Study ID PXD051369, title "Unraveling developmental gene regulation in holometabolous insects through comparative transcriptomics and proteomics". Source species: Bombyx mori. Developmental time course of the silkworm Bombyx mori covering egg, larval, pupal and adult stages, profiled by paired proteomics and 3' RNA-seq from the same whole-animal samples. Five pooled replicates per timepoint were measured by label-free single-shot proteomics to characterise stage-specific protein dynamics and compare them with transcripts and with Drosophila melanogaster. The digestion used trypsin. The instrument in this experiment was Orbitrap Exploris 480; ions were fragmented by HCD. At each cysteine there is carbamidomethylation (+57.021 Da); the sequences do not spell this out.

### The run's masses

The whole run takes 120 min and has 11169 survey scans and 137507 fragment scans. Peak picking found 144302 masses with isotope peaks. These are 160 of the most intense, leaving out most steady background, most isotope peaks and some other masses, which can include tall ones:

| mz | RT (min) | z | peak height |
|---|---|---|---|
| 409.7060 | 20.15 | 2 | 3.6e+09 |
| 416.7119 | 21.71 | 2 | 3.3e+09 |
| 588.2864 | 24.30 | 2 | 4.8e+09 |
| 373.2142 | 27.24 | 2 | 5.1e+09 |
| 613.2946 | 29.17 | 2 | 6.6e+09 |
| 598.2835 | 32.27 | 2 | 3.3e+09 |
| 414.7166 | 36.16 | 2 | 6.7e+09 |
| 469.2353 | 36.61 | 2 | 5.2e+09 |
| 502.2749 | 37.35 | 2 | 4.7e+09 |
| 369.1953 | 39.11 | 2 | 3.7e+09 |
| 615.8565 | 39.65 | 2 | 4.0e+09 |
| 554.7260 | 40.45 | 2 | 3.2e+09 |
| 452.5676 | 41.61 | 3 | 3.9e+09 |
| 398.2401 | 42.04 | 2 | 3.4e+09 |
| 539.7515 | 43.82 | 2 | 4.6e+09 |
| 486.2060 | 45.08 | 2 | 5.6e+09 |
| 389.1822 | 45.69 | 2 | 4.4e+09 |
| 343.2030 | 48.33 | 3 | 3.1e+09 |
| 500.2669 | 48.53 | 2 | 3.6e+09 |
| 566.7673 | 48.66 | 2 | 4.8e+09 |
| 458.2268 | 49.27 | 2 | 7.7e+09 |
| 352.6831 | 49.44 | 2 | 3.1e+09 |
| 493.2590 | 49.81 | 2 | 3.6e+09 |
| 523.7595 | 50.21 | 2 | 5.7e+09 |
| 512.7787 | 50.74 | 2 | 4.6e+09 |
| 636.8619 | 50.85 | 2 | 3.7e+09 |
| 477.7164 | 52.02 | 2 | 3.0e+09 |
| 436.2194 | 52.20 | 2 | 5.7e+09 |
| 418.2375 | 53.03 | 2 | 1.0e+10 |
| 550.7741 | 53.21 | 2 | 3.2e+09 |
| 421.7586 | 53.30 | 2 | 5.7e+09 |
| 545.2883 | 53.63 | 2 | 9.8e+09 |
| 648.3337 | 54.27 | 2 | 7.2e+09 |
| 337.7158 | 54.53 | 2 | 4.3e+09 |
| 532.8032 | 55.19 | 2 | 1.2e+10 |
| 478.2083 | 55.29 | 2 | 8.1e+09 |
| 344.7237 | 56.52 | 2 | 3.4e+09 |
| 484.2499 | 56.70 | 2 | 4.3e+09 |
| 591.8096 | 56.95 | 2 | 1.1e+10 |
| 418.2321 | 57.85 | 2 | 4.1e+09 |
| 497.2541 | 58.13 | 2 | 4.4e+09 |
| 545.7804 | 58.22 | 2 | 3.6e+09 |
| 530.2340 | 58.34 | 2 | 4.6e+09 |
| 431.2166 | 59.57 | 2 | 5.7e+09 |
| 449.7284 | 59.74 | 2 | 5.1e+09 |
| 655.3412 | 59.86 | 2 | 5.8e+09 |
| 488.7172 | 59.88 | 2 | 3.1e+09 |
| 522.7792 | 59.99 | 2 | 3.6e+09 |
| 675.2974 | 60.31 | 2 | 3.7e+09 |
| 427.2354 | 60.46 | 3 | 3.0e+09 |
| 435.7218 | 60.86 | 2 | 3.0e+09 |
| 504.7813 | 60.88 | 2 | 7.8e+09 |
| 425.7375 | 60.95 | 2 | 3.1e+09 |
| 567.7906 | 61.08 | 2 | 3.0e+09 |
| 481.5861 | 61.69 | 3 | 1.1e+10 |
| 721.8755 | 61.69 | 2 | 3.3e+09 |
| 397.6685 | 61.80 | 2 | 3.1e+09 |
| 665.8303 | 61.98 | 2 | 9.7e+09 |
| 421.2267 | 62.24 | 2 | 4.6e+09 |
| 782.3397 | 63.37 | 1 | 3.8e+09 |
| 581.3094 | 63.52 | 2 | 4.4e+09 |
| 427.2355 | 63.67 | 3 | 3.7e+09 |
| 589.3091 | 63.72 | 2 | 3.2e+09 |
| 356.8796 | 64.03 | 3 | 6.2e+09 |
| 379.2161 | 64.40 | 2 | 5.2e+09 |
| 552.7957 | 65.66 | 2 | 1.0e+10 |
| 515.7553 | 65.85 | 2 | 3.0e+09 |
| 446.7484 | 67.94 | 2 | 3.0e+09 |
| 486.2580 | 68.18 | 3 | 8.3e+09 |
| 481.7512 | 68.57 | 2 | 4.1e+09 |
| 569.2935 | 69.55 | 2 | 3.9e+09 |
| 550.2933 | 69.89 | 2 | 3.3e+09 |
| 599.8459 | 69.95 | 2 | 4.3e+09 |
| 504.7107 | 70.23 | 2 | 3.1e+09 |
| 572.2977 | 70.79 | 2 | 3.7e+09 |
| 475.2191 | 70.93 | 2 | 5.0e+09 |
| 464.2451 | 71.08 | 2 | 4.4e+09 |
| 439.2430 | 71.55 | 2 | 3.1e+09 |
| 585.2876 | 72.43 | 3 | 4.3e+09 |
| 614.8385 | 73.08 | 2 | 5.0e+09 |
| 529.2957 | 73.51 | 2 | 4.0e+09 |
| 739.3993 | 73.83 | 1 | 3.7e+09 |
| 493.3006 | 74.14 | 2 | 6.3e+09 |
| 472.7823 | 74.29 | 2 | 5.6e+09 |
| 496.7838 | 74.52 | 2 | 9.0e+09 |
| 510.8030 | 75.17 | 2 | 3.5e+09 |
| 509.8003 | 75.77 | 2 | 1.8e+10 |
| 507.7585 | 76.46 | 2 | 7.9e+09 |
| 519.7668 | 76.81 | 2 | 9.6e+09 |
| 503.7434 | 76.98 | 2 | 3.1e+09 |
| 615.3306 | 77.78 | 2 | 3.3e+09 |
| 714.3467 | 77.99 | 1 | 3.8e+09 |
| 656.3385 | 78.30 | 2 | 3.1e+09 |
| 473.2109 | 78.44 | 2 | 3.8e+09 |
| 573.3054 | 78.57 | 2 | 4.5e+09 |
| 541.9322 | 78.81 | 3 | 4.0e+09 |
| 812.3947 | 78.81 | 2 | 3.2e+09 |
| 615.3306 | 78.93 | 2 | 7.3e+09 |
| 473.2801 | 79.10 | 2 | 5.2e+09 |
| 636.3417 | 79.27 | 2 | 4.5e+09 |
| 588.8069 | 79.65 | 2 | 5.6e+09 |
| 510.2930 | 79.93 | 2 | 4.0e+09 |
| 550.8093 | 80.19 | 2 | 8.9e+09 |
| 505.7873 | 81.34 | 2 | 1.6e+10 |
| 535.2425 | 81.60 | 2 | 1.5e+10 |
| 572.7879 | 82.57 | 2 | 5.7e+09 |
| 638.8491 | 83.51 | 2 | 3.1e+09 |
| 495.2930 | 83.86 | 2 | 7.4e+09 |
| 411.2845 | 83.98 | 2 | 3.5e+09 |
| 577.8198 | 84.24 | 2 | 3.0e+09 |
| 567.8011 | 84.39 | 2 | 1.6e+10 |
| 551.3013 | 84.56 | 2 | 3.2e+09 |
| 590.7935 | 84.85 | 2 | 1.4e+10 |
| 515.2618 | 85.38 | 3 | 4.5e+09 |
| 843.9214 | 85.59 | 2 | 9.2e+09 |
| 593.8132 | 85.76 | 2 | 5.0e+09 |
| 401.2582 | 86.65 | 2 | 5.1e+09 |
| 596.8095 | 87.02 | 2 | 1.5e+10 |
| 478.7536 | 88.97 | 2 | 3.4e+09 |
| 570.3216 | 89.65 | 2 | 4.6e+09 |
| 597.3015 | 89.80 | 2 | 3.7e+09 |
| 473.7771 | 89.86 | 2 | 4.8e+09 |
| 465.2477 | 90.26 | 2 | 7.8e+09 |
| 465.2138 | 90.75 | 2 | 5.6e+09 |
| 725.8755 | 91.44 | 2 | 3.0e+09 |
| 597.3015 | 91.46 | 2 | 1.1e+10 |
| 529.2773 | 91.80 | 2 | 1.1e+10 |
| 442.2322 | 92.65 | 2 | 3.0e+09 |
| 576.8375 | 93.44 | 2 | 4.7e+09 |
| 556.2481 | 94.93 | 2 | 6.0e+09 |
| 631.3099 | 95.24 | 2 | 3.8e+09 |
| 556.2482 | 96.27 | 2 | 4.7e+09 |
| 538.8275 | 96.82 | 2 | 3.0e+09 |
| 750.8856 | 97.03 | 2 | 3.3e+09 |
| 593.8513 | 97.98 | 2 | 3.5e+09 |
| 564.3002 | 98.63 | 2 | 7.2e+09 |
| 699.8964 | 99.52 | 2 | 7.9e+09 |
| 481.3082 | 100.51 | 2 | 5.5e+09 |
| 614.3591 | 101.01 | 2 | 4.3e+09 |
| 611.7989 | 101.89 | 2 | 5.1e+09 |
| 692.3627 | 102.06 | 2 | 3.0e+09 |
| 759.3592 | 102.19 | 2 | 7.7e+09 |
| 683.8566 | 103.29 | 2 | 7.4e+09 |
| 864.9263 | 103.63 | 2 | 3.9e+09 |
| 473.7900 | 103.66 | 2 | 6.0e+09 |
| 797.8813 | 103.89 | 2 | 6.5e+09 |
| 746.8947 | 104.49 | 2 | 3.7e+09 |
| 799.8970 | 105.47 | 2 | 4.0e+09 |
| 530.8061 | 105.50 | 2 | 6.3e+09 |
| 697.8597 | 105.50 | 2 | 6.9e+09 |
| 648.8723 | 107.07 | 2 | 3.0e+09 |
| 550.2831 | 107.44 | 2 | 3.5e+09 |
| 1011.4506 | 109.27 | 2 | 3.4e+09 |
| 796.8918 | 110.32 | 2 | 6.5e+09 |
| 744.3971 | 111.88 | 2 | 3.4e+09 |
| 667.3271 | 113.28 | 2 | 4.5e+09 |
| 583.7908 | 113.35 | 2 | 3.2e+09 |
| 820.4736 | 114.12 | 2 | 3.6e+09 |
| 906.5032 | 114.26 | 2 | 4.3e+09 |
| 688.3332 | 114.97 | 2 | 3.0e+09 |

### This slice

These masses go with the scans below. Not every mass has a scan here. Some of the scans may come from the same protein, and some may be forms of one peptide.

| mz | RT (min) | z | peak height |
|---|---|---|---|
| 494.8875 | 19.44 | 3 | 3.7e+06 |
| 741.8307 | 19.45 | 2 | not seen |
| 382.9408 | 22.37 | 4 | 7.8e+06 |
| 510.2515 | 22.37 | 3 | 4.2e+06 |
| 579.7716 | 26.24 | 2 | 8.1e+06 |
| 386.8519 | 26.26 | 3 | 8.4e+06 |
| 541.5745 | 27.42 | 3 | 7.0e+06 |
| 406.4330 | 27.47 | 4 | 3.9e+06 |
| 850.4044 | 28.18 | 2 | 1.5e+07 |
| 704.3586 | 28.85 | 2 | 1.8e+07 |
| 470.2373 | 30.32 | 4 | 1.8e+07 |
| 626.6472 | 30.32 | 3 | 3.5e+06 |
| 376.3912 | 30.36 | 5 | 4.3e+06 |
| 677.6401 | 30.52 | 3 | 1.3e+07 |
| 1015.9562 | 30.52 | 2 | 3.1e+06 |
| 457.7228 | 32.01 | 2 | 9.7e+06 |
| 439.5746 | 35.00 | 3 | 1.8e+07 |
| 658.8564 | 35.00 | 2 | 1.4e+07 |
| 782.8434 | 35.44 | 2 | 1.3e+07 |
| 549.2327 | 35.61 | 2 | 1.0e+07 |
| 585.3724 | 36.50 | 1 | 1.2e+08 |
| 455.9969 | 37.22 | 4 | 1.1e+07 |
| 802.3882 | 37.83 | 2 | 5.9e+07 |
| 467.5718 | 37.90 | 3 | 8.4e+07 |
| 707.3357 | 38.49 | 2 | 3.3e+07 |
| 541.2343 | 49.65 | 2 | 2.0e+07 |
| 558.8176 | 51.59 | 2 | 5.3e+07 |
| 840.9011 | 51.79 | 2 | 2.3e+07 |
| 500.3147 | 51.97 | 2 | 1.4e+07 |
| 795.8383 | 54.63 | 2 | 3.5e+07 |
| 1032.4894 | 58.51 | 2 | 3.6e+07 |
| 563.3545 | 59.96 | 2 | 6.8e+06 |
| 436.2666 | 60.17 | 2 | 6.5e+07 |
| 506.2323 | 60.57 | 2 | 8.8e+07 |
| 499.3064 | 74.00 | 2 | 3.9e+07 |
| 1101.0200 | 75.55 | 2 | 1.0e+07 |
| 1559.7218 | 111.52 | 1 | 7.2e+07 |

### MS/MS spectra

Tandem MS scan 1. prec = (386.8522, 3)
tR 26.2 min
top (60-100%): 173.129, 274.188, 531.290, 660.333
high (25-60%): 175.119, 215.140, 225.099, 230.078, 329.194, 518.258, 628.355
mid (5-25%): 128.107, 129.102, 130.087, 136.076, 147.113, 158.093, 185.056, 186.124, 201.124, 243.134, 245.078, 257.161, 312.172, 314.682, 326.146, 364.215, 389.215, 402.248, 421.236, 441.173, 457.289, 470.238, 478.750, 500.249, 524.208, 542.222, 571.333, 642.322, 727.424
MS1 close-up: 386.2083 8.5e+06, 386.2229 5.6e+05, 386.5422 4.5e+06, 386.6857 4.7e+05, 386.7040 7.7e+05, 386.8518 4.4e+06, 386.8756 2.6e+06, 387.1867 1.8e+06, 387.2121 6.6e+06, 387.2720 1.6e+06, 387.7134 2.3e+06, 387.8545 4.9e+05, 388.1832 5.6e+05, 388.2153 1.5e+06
Fragment matches:
158.093	y1-NH3+
175.119	y1+
225.099	b2+
257.161	y2-NH3+
274.188	y2+
326.146	b3+
389.215	y3+
441.173	b4+
500.249	y4-H2O+
518.258	y4+
524.208	b5-H2O+
542.222	b5+
Top candidate: SHTDTVEDVR
Match confidence: 99%
Further peaks fit a co-eluting peptide: SLDNVGNKPGR (3+), giving b2+ 201.124, y3+ 329.194, y4+ 457.289, y5+ 571.333, y6+ 628.355, y7+ 727.424

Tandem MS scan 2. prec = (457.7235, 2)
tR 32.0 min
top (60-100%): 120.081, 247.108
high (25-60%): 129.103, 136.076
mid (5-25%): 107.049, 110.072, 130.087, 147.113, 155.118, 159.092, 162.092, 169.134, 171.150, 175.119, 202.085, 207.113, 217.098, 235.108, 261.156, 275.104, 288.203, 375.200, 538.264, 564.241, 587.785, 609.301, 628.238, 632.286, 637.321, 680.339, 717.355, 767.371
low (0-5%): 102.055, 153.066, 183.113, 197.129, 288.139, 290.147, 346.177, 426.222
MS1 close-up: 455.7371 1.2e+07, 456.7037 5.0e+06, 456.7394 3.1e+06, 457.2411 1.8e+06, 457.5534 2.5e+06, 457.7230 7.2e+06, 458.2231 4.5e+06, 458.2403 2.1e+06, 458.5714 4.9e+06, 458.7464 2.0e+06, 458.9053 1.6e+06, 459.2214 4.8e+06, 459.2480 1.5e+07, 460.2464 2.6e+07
Fragment matches:
120.081	immonium F
129.103	y1-H2O+
130.087	y1-NH3+
136.076	immonium Y
147.113	y1+
207.113	a2+
217.098	b2-H2O+
235.108	b2+
261.156	y2+
375.200	y3+
538.264	y4+
609.301	y5+
680.339	y6+
767.371	y7+
Top candidate: FSAAYNNK
Match confidence: 99%

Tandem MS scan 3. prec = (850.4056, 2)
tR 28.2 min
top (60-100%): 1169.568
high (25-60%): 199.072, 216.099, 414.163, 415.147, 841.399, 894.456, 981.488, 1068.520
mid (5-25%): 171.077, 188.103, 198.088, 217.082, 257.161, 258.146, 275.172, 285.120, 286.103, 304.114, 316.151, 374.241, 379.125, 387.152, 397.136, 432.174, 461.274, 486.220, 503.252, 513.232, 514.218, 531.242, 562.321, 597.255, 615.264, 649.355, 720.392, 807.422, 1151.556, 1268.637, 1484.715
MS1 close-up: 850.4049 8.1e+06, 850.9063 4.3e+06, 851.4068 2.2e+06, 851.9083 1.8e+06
Fragment matches:
188.103	a2+
198.088	b2-H2O+
199.072	b2-NH3+
216.099	b2+
217.082	int(SE)
257.161	y2-H2O+
258.146	y2-NH3+
275.172	y2+
285.120	b3-H2O+
286.103	b3-NH3+
304.114	int(SSE)
316.151	int(SEV)
374.241	y3+
414.163	b4-H2O+
415.147	b4-NH3+
432.174	b4+
461.274	y4+
503.252	a5+
513.232	b5-H2O+
514.218	b5-NH3+
531.242	b5+
562.321	y5+
615.264	b6-NH3+
649.355	y6+
720.392	y7+
807.422	y8+
841.399	prec-H2O++
894.456	y9+
981.488	y10+
1068.520	y11+
1151.556	y12-H2O+
1169.568	y12+
1268.637	y13+
1484.715	y15+
Top candidate: QSSEVTSSSSASTSVQK
Match confidence: 99%

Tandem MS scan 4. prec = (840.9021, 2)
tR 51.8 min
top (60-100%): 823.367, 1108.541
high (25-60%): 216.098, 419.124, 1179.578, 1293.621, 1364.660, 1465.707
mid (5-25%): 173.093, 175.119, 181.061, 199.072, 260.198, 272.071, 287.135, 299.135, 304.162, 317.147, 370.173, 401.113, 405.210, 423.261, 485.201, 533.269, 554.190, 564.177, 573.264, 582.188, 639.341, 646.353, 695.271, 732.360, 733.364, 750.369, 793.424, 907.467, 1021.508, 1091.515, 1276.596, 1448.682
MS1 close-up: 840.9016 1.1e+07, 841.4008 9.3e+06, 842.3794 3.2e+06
Fragment matches:
173.093	int(TA)
175.119	y1+
199.072	b2-NH3+
216.098	b2+
287.135	y2-NH3+
299.135	b3-H2O+
304.162	y2+
317.147	b3+
370.173	b4-H2O+
405.210	y3+
485.201	b5-NH3+
533.269	y4+
573.264	b6+
646.353	y5+
793.424	y6+
907.467	y7+
1021.508	y8+
1091.515	y9-NH3+
1108.541	y9+
1179.578	y10+
1276.596	b12+
1293.621	y11+
1364.660	y12+
1448.682	y13-NH3+
1465.707	y13+
Top candidate: SQTANASNNFLQTER
Match confidence: 99%

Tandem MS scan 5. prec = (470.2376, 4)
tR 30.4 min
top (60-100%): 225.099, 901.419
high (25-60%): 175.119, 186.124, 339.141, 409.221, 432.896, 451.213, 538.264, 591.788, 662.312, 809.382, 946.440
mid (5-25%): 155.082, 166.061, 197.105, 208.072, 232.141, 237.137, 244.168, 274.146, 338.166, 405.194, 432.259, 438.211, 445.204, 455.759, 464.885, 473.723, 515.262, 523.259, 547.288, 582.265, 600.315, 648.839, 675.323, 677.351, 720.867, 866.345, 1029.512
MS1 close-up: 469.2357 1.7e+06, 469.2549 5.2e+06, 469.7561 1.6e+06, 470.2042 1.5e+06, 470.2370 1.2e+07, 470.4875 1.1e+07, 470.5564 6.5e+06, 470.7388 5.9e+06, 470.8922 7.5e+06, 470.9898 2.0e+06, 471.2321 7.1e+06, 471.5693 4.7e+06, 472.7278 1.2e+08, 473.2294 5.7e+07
Fragment matches:
155.082	int(GP)
175.119	y1+
197.105	a2+
225.099	b2+
338.166	y5++
339.141	b3+
409.221	y3+
432.896	y11+++
438.211	b4+
451.213	y7++
515.262	y8++
538.264	y4+
582.265	b6+
600.315	y10++
648.839	y11++
675.323	y5+
677.351	y12++
720.867	y13++
901.419	y7+
1029.512	y8+
Top candidate: SHNVSGPGIKPEHEYAR
Match confidence: 99%

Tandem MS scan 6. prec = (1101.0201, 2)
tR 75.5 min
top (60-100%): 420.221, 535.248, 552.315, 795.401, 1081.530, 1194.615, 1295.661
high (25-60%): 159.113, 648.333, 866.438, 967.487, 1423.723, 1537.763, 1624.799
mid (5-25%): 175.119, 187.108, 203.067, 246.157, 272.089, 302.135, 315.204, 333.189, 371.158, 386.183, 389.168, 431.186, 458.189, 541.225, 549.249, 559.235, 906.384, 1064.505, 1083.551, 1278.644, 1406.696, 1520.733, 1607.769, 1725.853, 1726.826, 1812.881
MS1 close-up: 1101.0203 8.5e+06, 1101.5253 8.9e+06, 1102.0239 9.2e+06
Fragment matches:
159.113	a2+
175.119	y1+
187.108	b2+
203.067	int(DS)
246.157	y2+
302.135	b3+
333.189	y3+
371.158	b4-H2O+
389.168	b4+
420.221	y4+
431.186	int(TSNQ)
458.189	b5-H2O+
535.248	y5+
559.235	b6-H2O+
648.333	y6+
795.401	y7+
866.438	y8+
906.384	b9+
967.487	y9+
1064.505	y10-NH3+
1081.530	y10+
1194.615	y11+
1278.644	y12-NH3+
1295.661	y12+
1406.696	y13-NH3+
1423.723	y13+
1520.733	y14-NH3+
1537.763	y14+
1607.769	y15-NH3+
1624.799	y15+
1725.853	y16+
1812.881	y17+
Top candidate: SVDSSTSNQTLNTAFIDSSAR
Match confidence: 99%

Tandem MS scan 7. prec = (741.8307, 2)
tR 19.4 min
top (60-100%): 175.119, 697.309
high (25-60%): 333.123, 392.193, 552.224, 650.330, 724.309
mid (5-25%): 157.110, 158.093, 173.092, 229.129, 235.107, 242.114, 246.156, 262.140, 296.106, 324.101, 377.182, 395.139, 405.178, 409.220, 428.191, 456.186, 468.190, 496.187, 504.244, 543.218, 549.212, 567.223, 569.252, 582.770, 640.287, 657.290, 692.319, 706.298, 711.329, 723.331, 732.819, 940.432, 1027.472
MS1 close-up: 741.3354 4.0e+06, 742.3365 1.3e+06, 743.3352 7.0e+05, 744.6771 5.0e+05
Fragment matches:
262.140	y2+
428.191	a5+
456.186	b5+
543.218	b6+
582.770	y10++
711.329	y6+
732.819	prec-H2O++
940.432	y8+
1027.472	y9+
Top candidate: SGSSHSTQSQSFDK
Match confidence: 90%

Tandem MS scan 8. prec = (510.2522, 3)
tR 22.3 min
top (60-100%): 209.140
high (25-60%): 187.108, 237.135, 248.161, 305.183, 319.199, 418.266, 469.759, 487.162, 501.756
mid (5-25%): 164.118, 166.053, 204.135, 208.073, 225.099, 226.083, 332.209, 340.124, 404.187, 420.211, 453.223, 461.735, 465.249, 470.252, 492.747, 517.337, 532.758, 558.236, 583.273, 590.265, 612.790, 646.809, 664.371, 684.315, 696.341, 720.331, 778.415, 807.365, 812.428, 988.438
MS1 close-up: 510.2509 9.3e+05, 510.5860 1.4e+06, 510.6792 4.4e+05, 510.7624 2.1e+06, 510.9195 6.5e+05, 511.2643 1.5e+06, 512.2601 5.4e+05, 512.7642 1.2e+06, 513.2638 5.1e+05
Fragment matches:
187.108	y2-NH3+
204.135	y2+
209.140	a2+
225.099	int(SH)
237.135	b2+
305.183	y3+
332.209	b3-H2O+
404.187	y7++
420.211	y4+
465.249	b4+
532.758	y9++
583.273	y5+
590.265	y10++
612.790	b10++
646.809	y11++
696.341	y12++
720.331	y6+
807.365	y7+
Top candidate: HVLDKESHYDTGK
Match confidence: 99%
Further peaks fit a co-eluting peptide: QNNM[Oxidation]VVATK (2+), giving y2+ 248.161, y3+ 319.199, y4+ 418.266, y5+ 517.337, y6+ 664.371, y7+ 778.415

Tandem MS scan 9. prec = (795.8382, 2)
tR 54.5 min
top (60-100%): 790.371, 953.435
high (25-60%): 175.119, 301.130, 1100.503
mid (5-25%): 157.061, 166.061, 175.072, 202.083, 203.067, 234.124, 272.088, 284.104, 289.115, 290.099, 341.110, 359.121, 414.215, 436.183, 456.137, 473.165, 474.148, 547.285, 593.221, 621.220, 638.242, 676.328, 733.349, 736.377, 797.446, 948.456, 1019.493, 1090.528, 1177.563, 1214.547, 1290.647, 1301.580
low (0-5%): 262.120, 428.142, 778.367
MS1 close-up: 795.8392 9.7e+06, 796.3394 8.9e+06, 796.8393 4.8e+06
Fragment matches:
175.072	a2+
175.119	y1+
202.083	int(SN)
203.067	b2+
234.124	int(NF-CO)
262.120	int(NF)
272.088	b3-H2O+
289.115	int(SSN)
290.099	b3+
359.121	b4-H2O+
436.183	int(SSNF)
473.165	b5-H2O+
474.148	b5-NH3+
547.285	y5+
621.220	b6-NH3+
638.242	b6+
676.328	y6+
733.349	y7+
790.371	y8+
953.435	y9+
1100.503	y10+
1214.547	y11+
1301.580	y12+
Top candidate: SDSSNFYGGEGSLDR
Match confidence: 99%

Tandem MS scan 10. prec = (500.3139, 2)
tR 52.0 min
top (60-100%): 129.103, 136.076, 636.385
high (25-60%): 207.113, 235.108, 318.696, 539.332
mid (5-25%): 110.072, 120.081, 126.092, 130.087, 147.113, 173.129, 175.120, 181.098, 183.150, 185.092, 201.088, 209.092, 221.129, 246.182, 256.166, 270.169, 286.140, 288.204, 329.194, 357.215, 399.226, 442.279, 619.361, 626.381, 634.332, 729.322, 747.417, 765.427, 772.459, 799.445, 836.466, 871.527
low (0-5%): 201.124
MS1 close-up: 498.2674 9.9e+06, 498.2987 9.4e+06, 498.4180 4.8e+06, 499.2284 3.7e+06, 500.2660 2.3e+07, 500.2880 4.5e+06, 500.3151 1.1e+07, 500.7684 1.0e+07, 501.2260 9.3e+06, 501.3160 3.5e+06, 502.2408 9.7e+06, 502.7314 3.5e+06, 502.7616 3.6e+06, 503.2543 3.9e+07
Fragment matches:
129.103	y1-H2O+
130.087	y1-NH3+
147.113	y1+
246.182	y2+
357.215	y3-NH3+
772.459	y7+
871.527	y8+
Top candidate: KVGDILQVK
Match confidence: 90%
Further peaks fit a co-eluting peptide: YAEPPLGPR (2+), giving y1+ 175.120, b2+ 235.108, y3+ 329.194, y4+ 442.279, y5+ 539.332, y6+ 636.385, y7+ 765.427, y8+ 836.466

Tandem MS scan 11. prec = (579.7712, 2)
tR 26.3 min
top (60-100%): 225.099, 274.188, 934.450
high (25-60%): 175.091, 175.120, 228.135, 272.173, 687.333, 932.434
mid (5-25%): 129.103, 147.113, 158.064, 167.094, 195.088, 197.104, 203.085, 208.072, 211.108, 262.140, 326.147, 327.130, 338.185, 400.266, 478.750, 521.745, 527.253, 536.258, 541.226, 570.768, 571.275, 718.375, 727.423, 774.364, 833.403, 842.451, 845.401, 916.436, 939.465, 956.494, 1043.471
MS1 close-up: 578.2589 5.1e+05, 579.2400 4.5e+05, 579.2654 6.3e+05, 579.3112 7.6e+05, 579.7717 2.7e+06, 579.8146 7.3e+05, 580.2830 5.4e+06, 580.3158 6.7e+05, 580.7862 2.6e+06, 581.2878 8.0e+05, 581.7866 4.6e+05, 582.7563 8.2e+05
Same neutral mass as scan 1, in a different charge state and at about the same time. Shared peaks include scan 1's b2+, b3+, y1+ and y2+.
Fragment matches:
175.120	y1+
197.104	a2+
225.099	b2+
274.188	y2+
326.147	b3+
527.253	y9-H2O++
536.258	y9++
570.768	prec-H2O++
571.275	prec-H2O++ M+1
718.375	y6+
833.403	y7+
916.436	y8-H2O+
934.450	y8+
Top candidate: SHTDTVEDVR
Match confidence: 99%

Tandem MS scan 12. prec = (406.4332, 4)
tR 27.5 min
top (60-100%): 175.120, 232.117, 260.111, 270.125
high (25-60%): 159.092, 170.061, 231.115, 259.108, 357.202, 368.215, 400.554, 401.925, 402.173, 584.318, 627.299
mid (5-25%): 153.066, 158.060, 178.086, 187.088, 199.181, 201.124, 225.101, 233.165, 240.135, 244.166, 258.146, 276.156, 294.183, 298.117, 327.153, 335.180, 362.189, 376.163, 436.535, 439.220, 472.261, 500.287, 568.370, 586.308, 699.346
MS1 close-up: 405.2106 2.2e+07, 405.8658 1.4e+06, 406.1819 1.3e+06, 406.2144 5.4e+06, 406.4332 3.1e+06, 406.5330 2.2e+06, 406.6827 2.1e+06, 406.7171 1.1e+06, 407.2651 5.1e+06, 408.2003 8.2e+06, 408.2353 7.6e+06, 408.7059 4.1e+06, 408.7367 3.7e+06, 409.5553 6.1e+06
Fragment matches:
159.092	immonium W
258.146	y2-H2O+
276.156	y2+
298.117	b2-H2O+
401.925	prec-H2O++++
402.173	prec-NH3++++
436.535	y11+++
439.220	y3+
627.299	y5+
Top candidate: EWGDNKEHSTYEK
Match confidence: 90%

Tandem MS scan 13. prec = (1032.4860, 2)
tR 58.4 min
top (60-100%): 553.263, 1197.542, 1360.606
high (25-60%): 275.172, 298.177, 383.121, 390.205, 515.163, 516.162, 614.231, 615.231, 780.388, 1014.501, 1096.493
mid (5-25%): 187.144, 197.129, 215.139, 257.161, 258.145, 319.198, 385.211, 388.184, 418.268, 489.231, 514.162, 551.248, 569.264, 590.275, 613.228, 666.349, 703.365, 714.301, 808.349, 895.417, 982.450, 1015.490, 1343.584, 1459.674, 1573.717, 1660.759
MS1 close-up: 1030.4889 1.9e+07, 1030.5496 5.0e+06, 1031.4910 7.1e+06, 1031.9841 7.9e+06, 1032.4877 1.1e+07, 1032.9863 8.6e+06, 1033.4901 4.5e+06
Fragment matches:
187.144	a2+
197.129	b2-H2O+
215.139	b2+
257.161	y2-H2O+
258.145	y2-NH3+
275.172	y2+
298.177	b3-H2O+
385.211	b4-H2O+
388.184	int(SSNV)
553.263	y4+
590.275	y10-H2O++
666.349	y5+
703.365	b7+
780.388	y6+
895.417	y7+
982.450	y8+
1096.493	y9+
1197.542	y10+
1343.584	y11-NH3+
1360.606	y11+
1459.674	y12+
1573.717	y13+
1660.759	y14+
Top candidate: LTTSSNVYTNSDNIYDQK as its M+1 isotope
Match confidence: 99%

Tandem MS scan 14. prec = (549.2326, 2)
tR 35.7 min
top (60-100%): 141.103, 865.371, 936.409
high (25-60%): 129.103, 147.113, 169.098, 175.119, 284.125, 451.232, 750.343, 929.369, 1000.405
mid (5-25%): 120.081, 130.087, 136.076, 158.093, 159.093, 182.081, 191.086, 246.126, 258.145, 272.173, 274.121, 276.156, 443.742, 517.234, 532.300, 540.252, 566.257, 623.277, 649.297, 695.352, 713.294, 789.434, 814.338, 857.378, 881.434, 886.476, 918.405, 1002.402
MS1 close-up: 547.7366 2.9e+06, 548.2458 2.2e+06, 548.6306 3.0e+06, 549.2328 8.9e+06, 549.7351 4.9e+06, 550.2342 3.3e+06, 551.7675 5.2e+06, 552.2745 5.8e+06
Fragment matches:
120.081	immonium F
141.103	a2+
158.093	y1-NH3+
169.098	b2+
175.119	y1+
284.125	b3+
451.232	y3+
517.234	prec-CH4SO++
566.257	y4+
649.297	y5-CH4SO+
713.294	y5+
750.343	y6-CH4SO+
814.338	y6+
865.371	y7-CH4SO+
929.369	y7+
936.409	y8-CH4SO+
1000.405	y8+
Top candidate: PADTM[Oxidation]DFER
Match confidence: 99%

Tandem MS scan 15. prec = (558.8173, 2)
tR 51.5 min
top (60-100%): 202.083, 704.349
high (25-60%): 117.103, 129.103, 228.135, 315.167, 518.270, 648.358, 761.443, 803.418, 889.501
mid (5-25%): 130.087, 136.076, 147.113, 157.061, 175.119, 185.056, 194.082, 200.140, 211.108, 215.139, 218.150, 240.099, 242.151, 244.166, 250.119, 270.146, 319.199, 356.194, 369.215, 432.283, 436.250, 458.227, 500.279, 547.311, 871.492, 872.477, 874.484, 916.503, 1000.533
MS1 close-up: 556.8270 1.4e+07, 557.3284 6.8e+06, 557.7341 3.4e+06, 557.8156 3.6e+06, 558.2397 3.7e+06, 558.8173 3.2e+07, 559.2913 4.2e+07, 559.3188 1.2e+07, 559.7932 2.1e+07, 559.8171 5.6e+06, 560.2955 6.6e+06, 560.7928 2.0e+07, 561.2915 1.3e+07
Fragment matches:
129.103	y1-H2O+
130.087	y1-NH3+
147.113	y1+
200.140	a2+
211.108	b2-NH3+
215.139	int(LT)
218.150	y2+
228.135	b2+
242.151	int(QL)
319.199	y3+
356.194	b3+
432.283	y4+
436.250	y8-H2O++
458.227	int(QLTD)
500.279	y9-H2O++
547.311	y5+
648.358	y6+
761.443	y7+
871.492	y8-H2O+
872.477	y8-NH3+
889.501	y8+
1000.533	y9-NH3+
Top candidate: VQQLTDITAK
Match confidence: 99%
Further peaks fit a co-eluting peptide: SNLVWSQQR (2+), giving y1+ 175.119, b2+ 202.083, b3+ 315.167, y4+ 518.270, y5+ 704.349, y6+ 803.418, y7+ 916.503

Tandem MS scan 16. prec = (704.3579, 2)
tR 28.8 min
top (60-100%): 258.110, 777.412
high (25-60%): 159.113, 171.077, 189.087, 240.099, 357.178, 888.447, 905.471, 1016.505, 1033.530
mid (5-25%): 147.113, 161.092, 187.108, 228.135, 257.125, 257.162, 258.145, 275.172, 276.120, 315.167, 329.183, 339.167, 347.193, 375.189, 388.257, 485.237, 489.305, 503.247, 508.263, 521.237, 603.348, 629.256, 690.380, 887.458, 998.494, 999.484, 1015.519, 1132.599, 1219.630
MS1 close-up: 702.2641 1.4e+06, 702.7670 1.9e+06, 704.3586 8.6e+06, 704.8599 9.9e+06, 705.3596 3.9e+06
Fragment matches:
147.113	y1+
159.113	int(SV-CO)
161.092	a2+
171.077	b2-H2O+
187.108	int(SV)
189.087	b2+
228.135	int(VQ)
257.125	int(QQ)
257.162	y2-H2O+
258.110	b3-H2O+
258.145	y2-NH3+
275.172	y2+
276.120	b3+
315.167	int(SVQ)
329.183	int(NTL)
347.193	a4+
357.178	b4-H2O+
375.189	b4+
388.257	y3+
485.237	b5-H2O+
489.305	y4+
503.247	b5+
508.263	y9-H2O++
603.348	y5+
690.380	y6+
777.412	y7+
887.458	y8-H2O+
888.447	y8-NH3+
905.471	y8+
1015.519	y9-H2O+
1016.505	y9-NH3+
1033.530	y9+
1132.599	y10+
1219.630	y11+
Top candidate: STSVQQSSNTLQK
Match confidence: 99%

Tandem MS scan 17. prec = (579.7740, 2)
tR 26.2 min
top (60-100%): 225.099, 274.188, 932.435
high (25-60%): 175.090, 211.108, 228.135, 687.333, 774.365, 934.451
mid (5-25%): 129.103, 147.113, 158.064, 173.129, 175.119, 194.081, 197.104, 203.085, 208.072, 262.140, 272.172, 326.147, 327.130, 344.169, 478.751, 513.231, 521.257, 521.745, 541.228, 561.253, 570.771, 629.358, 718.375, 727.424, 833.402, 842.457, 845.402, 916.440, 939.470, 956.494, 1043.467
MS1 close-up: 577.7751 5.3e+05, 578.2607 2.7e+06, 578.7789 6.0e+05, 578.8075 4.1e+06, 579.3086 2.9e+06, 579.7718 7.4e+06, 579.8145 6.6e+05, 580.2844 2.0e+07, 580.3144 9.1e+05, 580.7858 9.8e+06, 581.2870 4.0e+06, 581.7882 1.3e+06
The same neutral mass as scan 1, at another charge and at about the same time. Recurring here: scan 1's b2+, b3+, y1+ and y2+.
Fragment matches:
175.119	y1+
197.104	a2+
225.099	b2+
274.188	y2+
326.147	b3+
570.771	prec-H2O++
718.375	y6+
833.402	y7+
916.440	y8-H2O+
934.451	y8+
Top candidate: SHTDTVEDVR
Match confidence: 99%

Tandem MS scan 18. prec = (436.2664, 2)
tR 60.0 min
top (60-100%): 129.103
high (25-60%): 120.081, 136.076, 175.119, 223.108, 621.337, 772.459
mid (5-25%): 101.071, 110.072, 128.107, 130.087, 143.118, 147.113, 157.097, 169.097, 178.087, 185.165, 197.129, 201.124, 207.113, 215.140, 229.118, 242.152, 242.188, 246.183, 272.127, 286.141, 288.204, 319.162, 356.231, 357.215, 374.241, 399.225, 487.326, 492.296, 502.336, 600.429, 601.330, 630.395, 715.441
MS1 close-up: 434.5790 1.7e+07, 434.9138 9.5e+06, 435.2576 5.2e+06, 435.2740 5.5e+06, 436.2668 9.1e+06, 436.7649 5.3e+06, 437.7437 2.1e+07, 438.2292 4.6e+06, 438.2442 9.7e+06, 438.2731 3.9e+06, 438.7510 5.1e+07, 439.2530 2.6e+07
Relative to scan 10, the neutral mass is about 128.10 Da lighter. Recurring here: that scan's y1+, y2+ and y7+.
Fragment matches:
101.071	immonium Q
129.103	a2+
130.087	y1-NH3+
147.113	y1+
157.097	b2+
246.183	y2+
272.127	b3+
286.141	int(GDI)
356.231	y3-H2O+
357.215	y3-NH3+
374.241	y3+
399.225	int(GDIL)
487.326	y4+
715.441	y6+
772.459	y7+
Top candidate: VGDILQVK
Match confidence: 99%

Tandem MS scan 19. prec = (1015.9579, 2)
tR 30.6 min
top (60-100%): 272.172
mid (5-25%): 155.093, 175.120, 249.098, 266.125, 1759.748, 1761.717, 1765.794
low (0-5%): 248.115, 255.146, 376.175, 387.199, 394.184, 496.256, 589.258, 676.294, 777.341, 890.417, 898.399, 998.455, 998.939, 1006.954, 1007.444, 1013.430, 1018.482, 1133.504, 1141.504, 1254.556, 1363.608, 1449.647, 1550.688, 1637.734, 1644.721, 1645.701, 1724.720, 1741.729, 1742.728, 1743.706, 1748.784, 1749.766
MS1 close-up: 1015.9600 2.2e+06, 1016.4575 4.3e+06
Fragment matches:
175.120	y1+
248.115	b2-H2O+
249.098	b2-NH3+
255.146	y2-NH3+
266.125	b2+
272.172	y2+
376.175	b3-H2O+
387.199	y3+
394.184	b3+
589.258	y5+
676.294	y6+
777.341	y7+
890.417	y8+
898.399	b8+
1006.954	prec-H2O++
1007.444	prec-NH3++
1013.430	b9+
1018.482	y9+
1133.504	y10+
1141.504	b10+
1254.556	b11+
1449.647	y13+
1550.688	y14+
1637.734	y15+
1644.721	b15+
1741.729	b16-H2O+
1742.728	b16-NH3+
1748.784	y16-NH3+
1759.748	b16+
1765.794	y16+
Top candidate: HQQSTSTQDQLTSSDDPR
Match confidence: 99%

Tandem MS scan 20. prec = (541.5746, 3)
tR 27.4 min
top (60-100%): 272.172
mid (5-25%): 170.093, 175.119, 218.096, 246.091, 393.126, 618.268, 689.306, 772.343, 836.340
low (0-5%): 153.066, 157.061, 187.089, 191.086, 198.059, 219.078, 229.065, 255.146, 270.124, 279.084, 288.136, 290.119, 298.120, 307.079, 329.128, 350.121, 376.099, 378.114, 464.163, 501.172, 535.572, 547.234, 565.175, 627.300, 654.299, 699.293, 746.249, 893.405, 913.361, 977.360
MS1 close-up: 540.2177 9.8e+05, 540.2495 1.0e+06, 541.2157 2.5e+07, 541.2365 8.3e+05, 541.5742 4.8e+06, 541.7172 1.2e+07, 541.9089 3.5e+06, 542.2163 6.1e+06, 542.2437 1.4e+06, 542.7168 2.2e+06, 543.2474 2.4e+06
Fragment matches:
288.136	a2+
298.120	b2-H2O+
535.572	prec-H2O+++
627.300	y5+
654.299	y11++
893.405	y7+
Top candidate: EWGDNKEHSTYEK
Match confidence: 90%
Further peaks fit a co-eluting peptide: NMM[Oxidation]AACDPR (2+), giving y1+ 175.119, b2+ 246.091, y2+ 272.172, b3+ 393.126, b4+ 464.163, y4+ 547.234, y5+ 618.268, y6+ 689.306, y7+ 836.340

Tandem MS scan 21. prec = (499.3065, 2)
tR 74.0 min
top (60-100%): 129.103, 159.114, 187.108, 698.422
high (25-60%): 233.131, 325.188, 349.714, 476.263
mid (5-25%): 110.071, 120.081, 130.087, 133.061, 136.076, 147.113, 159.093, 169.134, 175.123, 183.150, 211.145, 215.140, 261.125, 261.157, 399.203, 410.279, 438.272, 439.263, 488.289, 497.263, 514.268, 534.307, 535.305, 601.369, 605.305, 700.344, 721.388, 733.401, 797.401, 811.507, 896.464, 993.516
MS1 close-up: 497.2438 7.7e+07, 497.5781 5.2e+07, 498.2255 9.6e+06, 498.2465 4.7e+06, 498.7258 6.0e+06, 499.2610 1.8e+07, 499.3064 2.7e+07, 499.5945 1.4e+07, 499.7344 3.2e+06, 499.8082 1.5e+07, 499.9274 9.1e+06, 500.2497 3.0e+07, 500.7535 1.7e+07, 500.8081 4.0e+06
Fragment matches:
129.103	y1-H2O+
130.087	y1-NH3+
147.113	y1+
159.114	a2+
183.150	int(IP-CO)
187.108	b2+
211.145	int(IP)
261.157	y2+
325.188	int(PLN)
349.714	y6++
438.272	int(IPLN)
488.289	y4+
601.369	y5+
698.422	y6+
811.507	y7+
Top candidate: SVIPLNINK
Match confidence: 99%
Further peaks fit a co-eluting peptide: M[Oxidation]IELPYKEPGFR (3+), giving y4+ 476.263, y5+ 605.305, y6+ 733.401, y7+ 896.464, y8+ 993.516

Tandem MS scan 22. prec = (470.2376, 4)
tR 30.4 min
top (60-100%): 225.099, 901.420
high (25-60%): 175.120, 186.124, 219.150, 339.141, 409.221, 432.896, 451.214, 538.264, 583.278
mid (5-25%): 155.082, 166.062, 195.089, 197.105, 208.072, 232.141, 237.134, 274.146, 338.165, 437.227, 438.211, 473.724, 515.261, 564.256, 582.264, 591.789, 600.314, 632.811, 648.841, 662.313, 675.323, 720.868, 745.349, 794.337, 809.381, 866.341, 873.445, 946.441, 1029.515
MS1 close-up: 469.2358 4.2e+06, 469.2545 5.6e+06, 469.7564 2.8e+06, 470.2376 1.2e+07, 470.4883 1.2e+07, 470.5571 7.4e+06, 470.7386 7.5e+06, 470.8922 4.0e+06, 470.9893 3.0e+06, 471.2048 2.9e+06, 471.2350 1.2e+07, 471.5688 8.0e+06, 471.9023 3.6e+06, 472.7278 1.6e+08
The same precursor as scan 5 and at about the same time. Recurring here: scan 5's y7+, y7++, y8+, y8++, y10++, y11++, y11+++ and y13++.
Fragment matches:
155.082	int(GP)
175.120	y1+
197.105	a2+
225.099	b2+
338.165	y5++
339.141	b3+
409.221	y3+
432.896	y11+++
438.211	b4+
451.214	y7++
515.261	y8++
538.264	y4+
564.256	b6-H2O+
582.264	b6+
600.314	y10++
648.841	y11++
675.323	y5+
720.868	y13++
901.420	y7+
1029.515	y8+
Top candidate: SHNVSGPGIKPEHEYAR
Match confidence: 99%

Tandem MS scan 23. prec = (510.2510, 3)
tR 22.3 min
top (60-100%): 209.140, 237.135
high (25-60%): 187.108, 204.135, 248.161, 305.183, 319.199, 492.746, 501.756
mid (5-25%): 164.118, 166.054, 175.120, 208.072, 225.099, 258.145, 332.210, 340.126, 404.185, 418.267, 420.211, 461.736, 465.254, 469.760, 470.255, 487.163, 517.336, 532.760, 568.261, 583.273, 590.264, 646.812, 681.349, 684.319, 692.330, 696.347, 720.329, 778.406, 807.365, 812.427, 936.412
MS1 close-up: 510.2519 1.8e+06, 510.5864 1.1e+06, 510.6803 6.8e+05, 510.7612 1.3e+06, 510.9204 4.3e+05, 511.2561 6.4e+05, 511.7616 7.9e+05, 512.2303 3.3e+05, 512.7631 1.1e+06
The same precursor as scan 8 and at about the same time. The peaks in common include scan 8's y5+, y6+, y7+, y7++, y9++, y10++, y11++ and y12++.
Fragment matches:
187.108	y2-NH3+
204.135	y2+
209.140	a2+
225.099	int(SH)
237.135	b2+
258.145	int(KE)
305.183	y3+
332.210	b3-H2O+
404.185	y7++
420.211	y4+
465.254	b4+
532.760	y9++
583.273	y5+
590.264	y10++
646.812	y11++
696.347	y12++
720.329	y6+
807.365	y7+
936.412	y8+
Top candidate: HVLDKESHYDTGK
Match confidence: 99%

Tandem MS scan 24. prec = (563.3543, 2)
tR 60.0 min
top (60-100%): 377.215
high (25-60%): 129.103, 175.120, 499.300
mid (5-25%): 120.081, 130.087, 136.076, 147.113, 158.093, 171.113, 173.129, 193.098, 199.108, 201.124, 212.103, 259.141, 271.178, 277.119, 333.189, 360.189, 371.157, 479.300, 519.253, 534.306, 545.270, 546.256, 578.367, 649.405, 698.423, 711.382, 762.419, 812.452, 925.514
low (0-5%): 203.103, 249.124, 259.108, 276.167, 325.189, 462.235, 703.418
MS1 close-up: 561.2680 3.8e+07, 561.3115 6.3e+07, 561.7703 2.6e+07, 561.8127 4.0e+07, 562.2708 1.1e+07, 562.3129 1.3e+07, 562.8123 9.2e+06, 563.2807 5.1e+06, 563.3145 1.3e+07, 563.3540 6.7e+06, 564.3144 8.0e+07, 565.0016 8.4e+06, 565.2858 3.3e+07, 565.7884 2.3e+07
Fragment matches:
129.103	y1-H2O+
130.087	y1-NH3+
147.113	y1+
199.108	b2-NH3+
499.300	y9++
698.423	y6+
Top candidate: KSVIPLNINK
Match confidence: 90%

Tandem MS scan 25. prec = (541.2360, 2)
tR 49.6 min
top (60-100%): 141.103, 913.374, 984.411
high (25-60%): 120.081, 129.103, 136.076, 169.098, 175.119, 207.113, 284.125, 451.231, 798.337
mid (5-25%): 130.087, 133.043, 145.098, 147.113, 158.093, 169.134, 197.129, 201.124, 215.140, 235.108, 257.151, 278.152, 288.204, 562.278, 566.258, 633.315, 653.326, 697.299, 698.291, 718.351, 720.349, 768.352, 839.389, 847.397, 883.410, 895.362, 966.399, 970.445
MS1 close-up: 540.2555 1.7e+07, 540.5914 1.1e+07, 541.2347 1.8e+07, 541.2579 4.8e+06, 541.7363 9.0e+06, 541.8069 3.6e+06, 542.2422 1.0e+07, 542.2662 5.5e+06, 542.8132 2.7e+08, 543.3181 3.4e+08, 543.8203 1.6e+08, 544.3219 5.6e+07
Relative to scan 14, this peptide measures about 15.99 Da lighter. The peaks in common include scan 14's b2+, b3+, y1+, y3+ and y4+. Shifted by that mass: scan 14's y5+ to 697.299, y7+ to 913.374, y8+ to 984.411.
Fragment matches:
120.081	immonium F
141.103	a2+
158.093	y1-NH3+
169.098	b2+
175.119	y1+
284.125	b3+
451.231	y3+
566.258	y4+
697.299	y5+
895.362	y7-H2O+
913.374	y7+
966.399	y8-H2O+
984.411	y8+
Top candidate: PADTMDFER
Match confidence: 99%

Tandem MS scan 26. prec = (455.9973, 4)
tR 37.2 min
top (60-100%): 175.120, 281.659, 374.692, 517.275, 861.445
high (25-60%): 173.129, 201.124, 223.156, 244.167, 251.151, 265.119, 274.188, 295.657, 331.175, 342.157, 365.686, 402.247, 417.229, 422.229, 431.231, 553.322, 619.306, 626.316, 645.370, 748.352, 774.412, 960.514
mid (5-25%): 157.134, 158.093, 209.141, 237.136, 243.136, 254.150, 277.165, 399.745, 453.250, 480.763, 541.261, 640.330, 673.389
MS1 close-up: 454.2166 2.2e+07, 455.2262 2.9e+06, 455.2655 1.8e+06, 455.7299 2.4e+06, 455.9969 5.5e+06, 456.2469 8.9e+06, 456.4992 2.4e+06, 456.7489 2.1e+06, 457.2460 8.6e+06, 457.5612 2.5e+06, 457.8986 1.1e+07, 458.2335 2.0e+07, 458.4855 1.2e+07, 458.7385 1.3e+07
Fragment matches:
158.093	y1-NH3+
173.129	int(SI-CO)
175.120	y1+
201.124	int(SI)
223.156	a2+
251.151	b2+
295.657	b5++
331.175	b6++
365.686	b7-H2O++
374.692	b7++
402.247	y3+
422.229	b8-H2O++
431.231	b8++
453.250	b4+
480.763	b9++
517.275	y4+
645.370	y5+
774.412	y6+
Top candidate: HITTHASIVSEKDNLR
Match confidence: 99%

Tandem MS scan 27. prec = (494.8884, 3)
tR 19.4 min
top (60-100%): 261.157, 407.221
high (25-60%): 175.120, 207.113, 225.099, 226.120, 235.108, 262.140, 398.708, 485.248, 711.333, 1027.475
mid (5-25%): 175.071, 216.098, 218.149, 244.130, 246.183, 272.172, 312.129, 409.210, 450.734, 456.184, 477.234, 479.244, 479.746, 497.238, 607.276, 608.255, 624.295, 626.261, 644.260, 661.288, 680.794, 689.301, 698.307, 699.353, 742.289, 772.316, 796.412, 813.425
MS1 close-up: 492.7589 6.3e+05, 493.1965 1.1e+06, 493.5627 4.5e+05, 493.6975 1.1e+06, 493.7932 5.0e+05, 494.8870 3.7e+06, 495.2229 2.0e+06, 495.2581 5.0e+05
Same neutral mass as scan 7, in a different charge state and at about the same time. Shared peaks include scan 7's b5+, y2+, y6+ and y9+.
Fragment matches:
244.130	y2-H2O+
262.140	y2+
312.129	int(SSH)
409.210	y3+
456.184	b5+
607.276	y5-NH3+
624.295	y5+
626.261	b7-H2O+
644.260	b7+
661.288	y12-NH3++
689.301	y13-H2O++
698.307	y13++
711.333	y6+
772.316	b8+
1027.475	y9+
Top candidate: SGSSHSTQSQSFDK
Match confidence: 99%

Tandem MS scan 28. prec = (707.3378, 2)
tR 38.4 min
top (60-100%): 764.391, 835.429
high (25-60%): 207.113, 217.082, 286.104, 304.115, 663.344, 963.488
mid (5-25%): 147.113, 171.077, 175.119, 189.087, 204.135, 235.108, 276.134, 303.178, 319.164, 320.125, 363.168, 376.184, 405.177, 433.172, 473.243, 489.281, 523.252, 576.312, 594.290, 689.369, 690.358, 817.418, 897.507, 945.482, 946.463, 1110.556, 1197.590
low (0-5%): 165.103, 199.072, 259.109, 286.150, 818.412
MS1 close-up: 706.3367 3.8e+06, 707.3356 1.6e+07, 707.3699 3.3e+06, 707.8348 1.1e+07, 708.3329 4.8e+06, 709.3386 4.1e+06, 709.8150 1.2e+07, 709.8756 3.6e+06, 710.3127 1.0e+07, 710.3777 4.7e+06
Fragment matches:
175.119	y1+
189.087	a2+
199.072	b2-H2O+
207.113	int(SF-CO)
217.082	b2+
235.108	int(SF)
276.134	int(FQ)
286.104	b3-H2O+
286.150	y2-NH3+
303.178	y2+
304.115	b3+
363.168	int(SFQ)
433.172	b4-H2O+
473.243	y9-H2O++
489.281	y4+
576.312	y5+
663.344	y6+
764.391	y7+
817.418	y8-H2O+
835.429	y8+
945.482	y9-H2O+
946.463	y9-NH3+
963.488	y9+
1110.556	y10+
1197.590	y11+
Top candidate: SESFQATSSSVQR
Match confidence: 99%

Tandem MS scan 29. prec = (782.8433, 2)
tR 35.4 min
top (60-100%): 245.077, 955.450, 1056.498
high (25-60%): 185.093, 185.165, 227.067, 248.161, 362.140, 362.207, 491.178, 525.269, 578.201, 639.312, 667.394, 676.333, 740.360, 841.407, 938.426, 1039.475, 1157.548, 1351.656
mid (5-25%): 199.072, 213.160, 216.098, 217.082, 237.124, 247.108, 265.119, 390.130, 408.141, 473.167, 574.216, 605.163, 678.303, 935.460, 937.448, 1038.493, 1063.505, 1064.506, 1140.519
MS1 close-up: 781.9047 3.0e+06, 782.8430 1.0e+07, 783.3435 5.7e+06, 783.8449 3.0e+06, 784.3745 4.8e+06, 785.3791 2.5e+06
Fragment matches:
216.098	int(TN)
217.082	a2+
227.067	b2-H2O+
237.124	int(YT-CO)
245.077	b2+
247.108	int(YT-H2O)
248.161	y2+
265.119	int(YT)
362.207	y3+
390.130	b3-H2O+
408.141	b3+
491.178	b4-H2O+
525.269	y4+
639.312	y5+
740.360	y6+
841.407	y7+
937.448	y8-H2O+
938.426	y8-NH3+
955.450	y8+
1038.493	y9-H2O+
1039.475	y9-NH3+
1056.498	y9+
1140.519	y10-NH3+
1157.548	y10+
Top candidate: EDYTTNTTNYNTK
Match confidence: 99%

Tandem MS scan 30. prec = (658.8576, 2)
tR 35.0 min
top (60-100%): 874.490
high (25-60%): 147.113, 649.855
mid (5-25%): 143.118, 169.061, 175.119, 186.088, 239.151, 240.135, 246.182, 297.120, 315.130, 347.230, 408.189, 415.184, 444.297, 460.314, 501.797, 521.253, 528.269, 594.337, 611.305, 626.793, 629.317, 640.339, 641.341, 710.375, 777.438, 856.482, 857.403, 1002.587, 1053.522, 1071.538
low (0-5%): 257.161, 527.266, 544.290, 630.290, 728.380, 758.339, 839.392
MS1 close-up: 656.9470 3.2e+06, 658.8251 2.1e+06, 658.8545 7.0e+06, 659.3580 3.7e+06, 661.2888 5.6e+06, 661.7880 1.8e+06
Fragment matches:
147.113	y1+
169.061	b2-H2O+
186.088	int(GQ)
246.182	y2+
257.161	int(QK)
297.120	b3-H2O+
315.130	b3+
347.230	y3+
415.184	int(PTSE)
460.314	y4+
501.797	y9++
527.266	b10-H2O++
528.269	int(PTSEL)
594.337	y11++
629.317	int(PTSELT)
649.855	prec-H2O++
777.438	y7+
839.392	b8-H2O+
856.482	y8-H2O+
857.403	b8+
874.490	y8+
1002.587	y9+
1053.522	b10-H2O+
1071.538	b10+
Top candidate: EGQKPTSELTVK
Match confidence: 99%

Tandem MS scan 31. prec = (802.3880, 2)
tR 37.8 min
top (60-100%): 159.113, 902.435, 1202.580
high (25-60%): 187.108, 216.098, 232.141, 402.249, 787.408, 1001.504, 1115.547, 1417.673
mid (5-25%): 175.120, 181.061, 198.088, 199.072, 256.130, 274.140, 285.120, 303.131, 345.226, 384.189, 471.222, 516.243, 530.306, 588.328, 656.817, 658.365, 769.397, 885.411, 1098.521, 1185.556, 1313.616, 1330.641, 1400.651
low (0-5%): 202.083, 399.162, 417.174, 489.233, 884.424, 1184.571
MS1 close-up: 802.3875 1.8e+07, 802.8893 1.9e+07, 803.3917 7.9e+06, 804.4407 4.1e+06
Fragment matches:
159.113	a2+
175.120	y1+
187.108	b2+
198.088	int(SQ-H2O)
202.083	int(SN)
216.098	int(SQ)
232.141	y2+
256.130	b3-H2O+
274.140	b3+
285.120	int(SQS-H2O)
303.131	int(SQS)
345.226	y3+
384.189	b4-H2O+
402.249	y4+
417.174	int(SQSN)
471.222	b5-H2O+
489.233	b5+
530.306	y5+
656.817	y12-H2O++
658.365	y6+
769.397	y7-H2O+
787.408	y7+
884.424	y8-H2O+
885.411	y8-NH3+
902.435	y8+
1001.504	y9+
1098.521	y10-NH3+
1115.547	y10+
1184.571	y11-H2O+
1185.556	y11-NH3+
1202.580	y11+
1313.616	y12-NH3+
1330.641	y12+
1400.651	y13-NH3+
1417.673	y13+
Top candidate: SVSQSNVDEQQGLGR
Match confidence: 99%

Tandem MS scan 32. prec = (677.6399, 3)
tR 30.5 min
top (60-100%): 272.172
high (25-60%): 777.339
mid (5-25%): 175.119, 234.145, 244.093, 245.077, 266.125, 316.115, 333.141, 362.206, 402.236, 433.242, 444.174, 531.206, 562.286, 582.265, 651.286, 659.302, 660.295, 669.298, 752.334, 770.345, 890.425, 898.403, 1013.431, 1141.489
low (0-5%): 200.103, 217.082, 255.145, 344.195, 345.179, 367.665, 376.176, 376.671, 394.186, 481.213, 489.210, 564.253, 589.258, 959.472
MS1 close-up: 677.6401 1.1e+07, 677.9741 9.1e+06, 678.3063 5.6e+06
Same neutral mass as scan 19, in a different charge state and at about the same time. Recurring here: scan 19's b8+, b9+, b10+, y1+, y2+, y5+, y7+ and y8+.
Fragment matches:
175.119	y1+
244.093	int(QD)
255.145	y2-NH3+
266.125	b2+
272.172	y2+
376.176	b3-H2O+
376.671	b7-H2O++
394.186	b3+
481.213	b4+
564.253	b5-H2O+
582.265	b5+
589.258	y5+
651.286	b6-H2O+
669.298	b6+
752.334	b7-H2O+
770.345	b7+
777.339	y7+
890.425	y8+
898.403	b8+
1013.431	b9+
1141.489	b10+
Top candidate: HQQSTSTQDQLTSSDDPR
Match confidence: 99%

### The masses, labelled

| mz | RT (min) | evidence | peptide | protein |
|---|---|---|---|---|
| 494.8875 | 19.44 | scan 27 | SGSSHSTQSQSFDK | Titin (A0A8R2R2V0) |
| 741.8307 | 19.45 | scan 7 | SGSSHSTQSQSFDK | Titin (A0A8R2R2V0) |
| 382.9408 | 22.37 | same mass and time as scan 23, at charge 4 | HVLDKESHYDTGK | Titin (A0A8R2R2V0) |
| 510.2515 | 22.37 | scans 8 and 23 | HVLDKESHYDTGK | Titin (A0A8R2R2V0) |
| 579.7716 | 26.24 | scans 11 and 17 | SHTDTVEDVR | Titin (A0A8R2R2V0) |
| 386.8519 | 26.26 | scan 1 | SHTDTVEDVR | Titin (A0A8R2R2V0) |
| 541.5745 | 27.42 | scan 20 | EWGDNKEHSTYEK | Titin (A0A8R2R2V0) |
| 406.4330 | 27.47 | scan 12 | EWGDNKEHSTYEK | Titin (A0A8R2R2V0) |
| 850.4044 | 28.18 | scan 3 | QSSEVTSSSSASTSVQK | Titin (A0A8R2R2V0) |
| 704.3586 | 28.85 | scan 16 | STSVQQSSNTLQK | Titin (A0A8R2R2V0) |
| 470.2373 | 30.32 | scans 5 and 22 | SHNVSGPGIKPEHEYAR | Titin (A0A8R2R2V0) |
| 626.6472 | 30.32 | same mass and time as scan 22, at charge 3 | SHNVSGPGIKPEHEYAR | Titin (A0A8R2R2V0) |
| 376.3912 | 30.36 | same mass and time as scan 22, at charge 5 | SHNVSGPGIKPEHEYAR | Titin (A0A8R2R2V0) |
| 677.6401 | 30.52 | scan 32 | HQQSTSTQDQLTSSDDPR | Titin (A0A8R2R2V0) |
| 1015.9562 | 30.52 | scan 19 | HQQSTSTQDQLTSSDDPR | Titin (A0A8R2R2V0) |
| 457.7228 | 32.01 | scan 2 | FSAAYNNK | Tumor suppressor candidate 3 (A0A8R2M0A9) |
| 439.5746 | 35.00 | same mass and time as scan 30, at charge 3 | EGQKPTSELTVK | Titin (A0A8R2R2V0) |
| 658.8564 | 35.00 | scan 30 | EGQKPTSELTVK | Titin (A0A8R2R2V0) |
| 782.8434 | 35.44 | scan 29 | EDYTTNTTNYNTK | Titin (A0A8R2R2V0) |
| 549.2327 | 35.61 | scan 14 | PADTM[Oxidation]DFER | Tumor suppressor candidate 3 (A0A8R2M0A9) |
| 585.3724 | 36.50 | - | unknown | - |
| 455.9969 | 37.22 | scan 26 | HITTHASIVSEKDNLR | Titin (A0A8R2R2V0) |
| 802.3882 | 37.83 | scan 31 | SVSQSNVDEQQGLGR | Titin (A0A8R2R2V0) |
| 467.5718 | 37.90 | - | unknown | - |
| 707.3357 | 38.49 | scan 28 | SESFQATSSSVQR | Titin (A0A8R2R2V0) |
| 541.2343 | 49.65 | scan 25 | PADTMDFER | Tumor suppressor candidate 3 (A0A8R2M0A9) |
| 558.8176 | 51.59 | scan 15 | VQQLTDITAK | Tumor suppressor candidate 3 (A0A8R2M0A9) |
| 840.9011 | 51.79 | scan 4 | SQTANASNNFLQTER | Titin (A0A8R2R2V0) |
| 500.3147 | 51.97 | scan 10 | KVGDILQVK | Titin (A0A8R2R2V0) |
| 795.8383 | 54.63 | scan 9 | SDSSNFYGGEGSLDR | Titin (A0A8R2R2V0) |
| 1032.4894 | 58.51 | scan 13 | LTTSSNVYTNSDNIYDQK as its M+1 isotope | Titin (A0A8R2R2V0) |
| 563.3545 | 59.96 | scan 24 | KSVIPLNINK | Tumor suppressor candidate 3 (A0A8R2M0A9) |
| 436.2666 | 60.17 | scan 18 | VGDILQVK | Titin (A0A8R2R2V0) |
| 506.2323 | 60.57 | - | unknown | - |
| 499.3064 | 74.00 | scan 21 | SVIPLNINK | Tumor suppressor candidate 3 (A0A8R2M0A9) |
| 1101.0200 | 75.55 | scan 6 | SVDSSTSNQTLNTAFIDSSAR | Titin (A0A8R2R2V0) |
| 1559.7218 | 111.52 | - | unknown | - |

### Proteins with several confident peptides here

- Scans 1, 3, 4, 5, 6, 7, 8, 9, 10, 11, 12, 13, 16, 17, 18, 19, 20, 22, 23, 26, 27, 28, 29, 30, 31 and 32: 19 peptides of Titin (A0A8R2R2V0). These scans cover residues 10-26, 30-42, 138-185, 198-212, 225-239, 259-273, 363-374, 385-418, 422-439, 460-472, 486-495, 529-537 and 582-624 of its 4171 residues.
- Scans 2, 14, 15, 21, 24 and 25: 5 peptides of Tumor suppressor candidate 3 (A0A8R2M0A9). These scans cover residues 31-50, 96-103 and 140-148 of its 332 residues.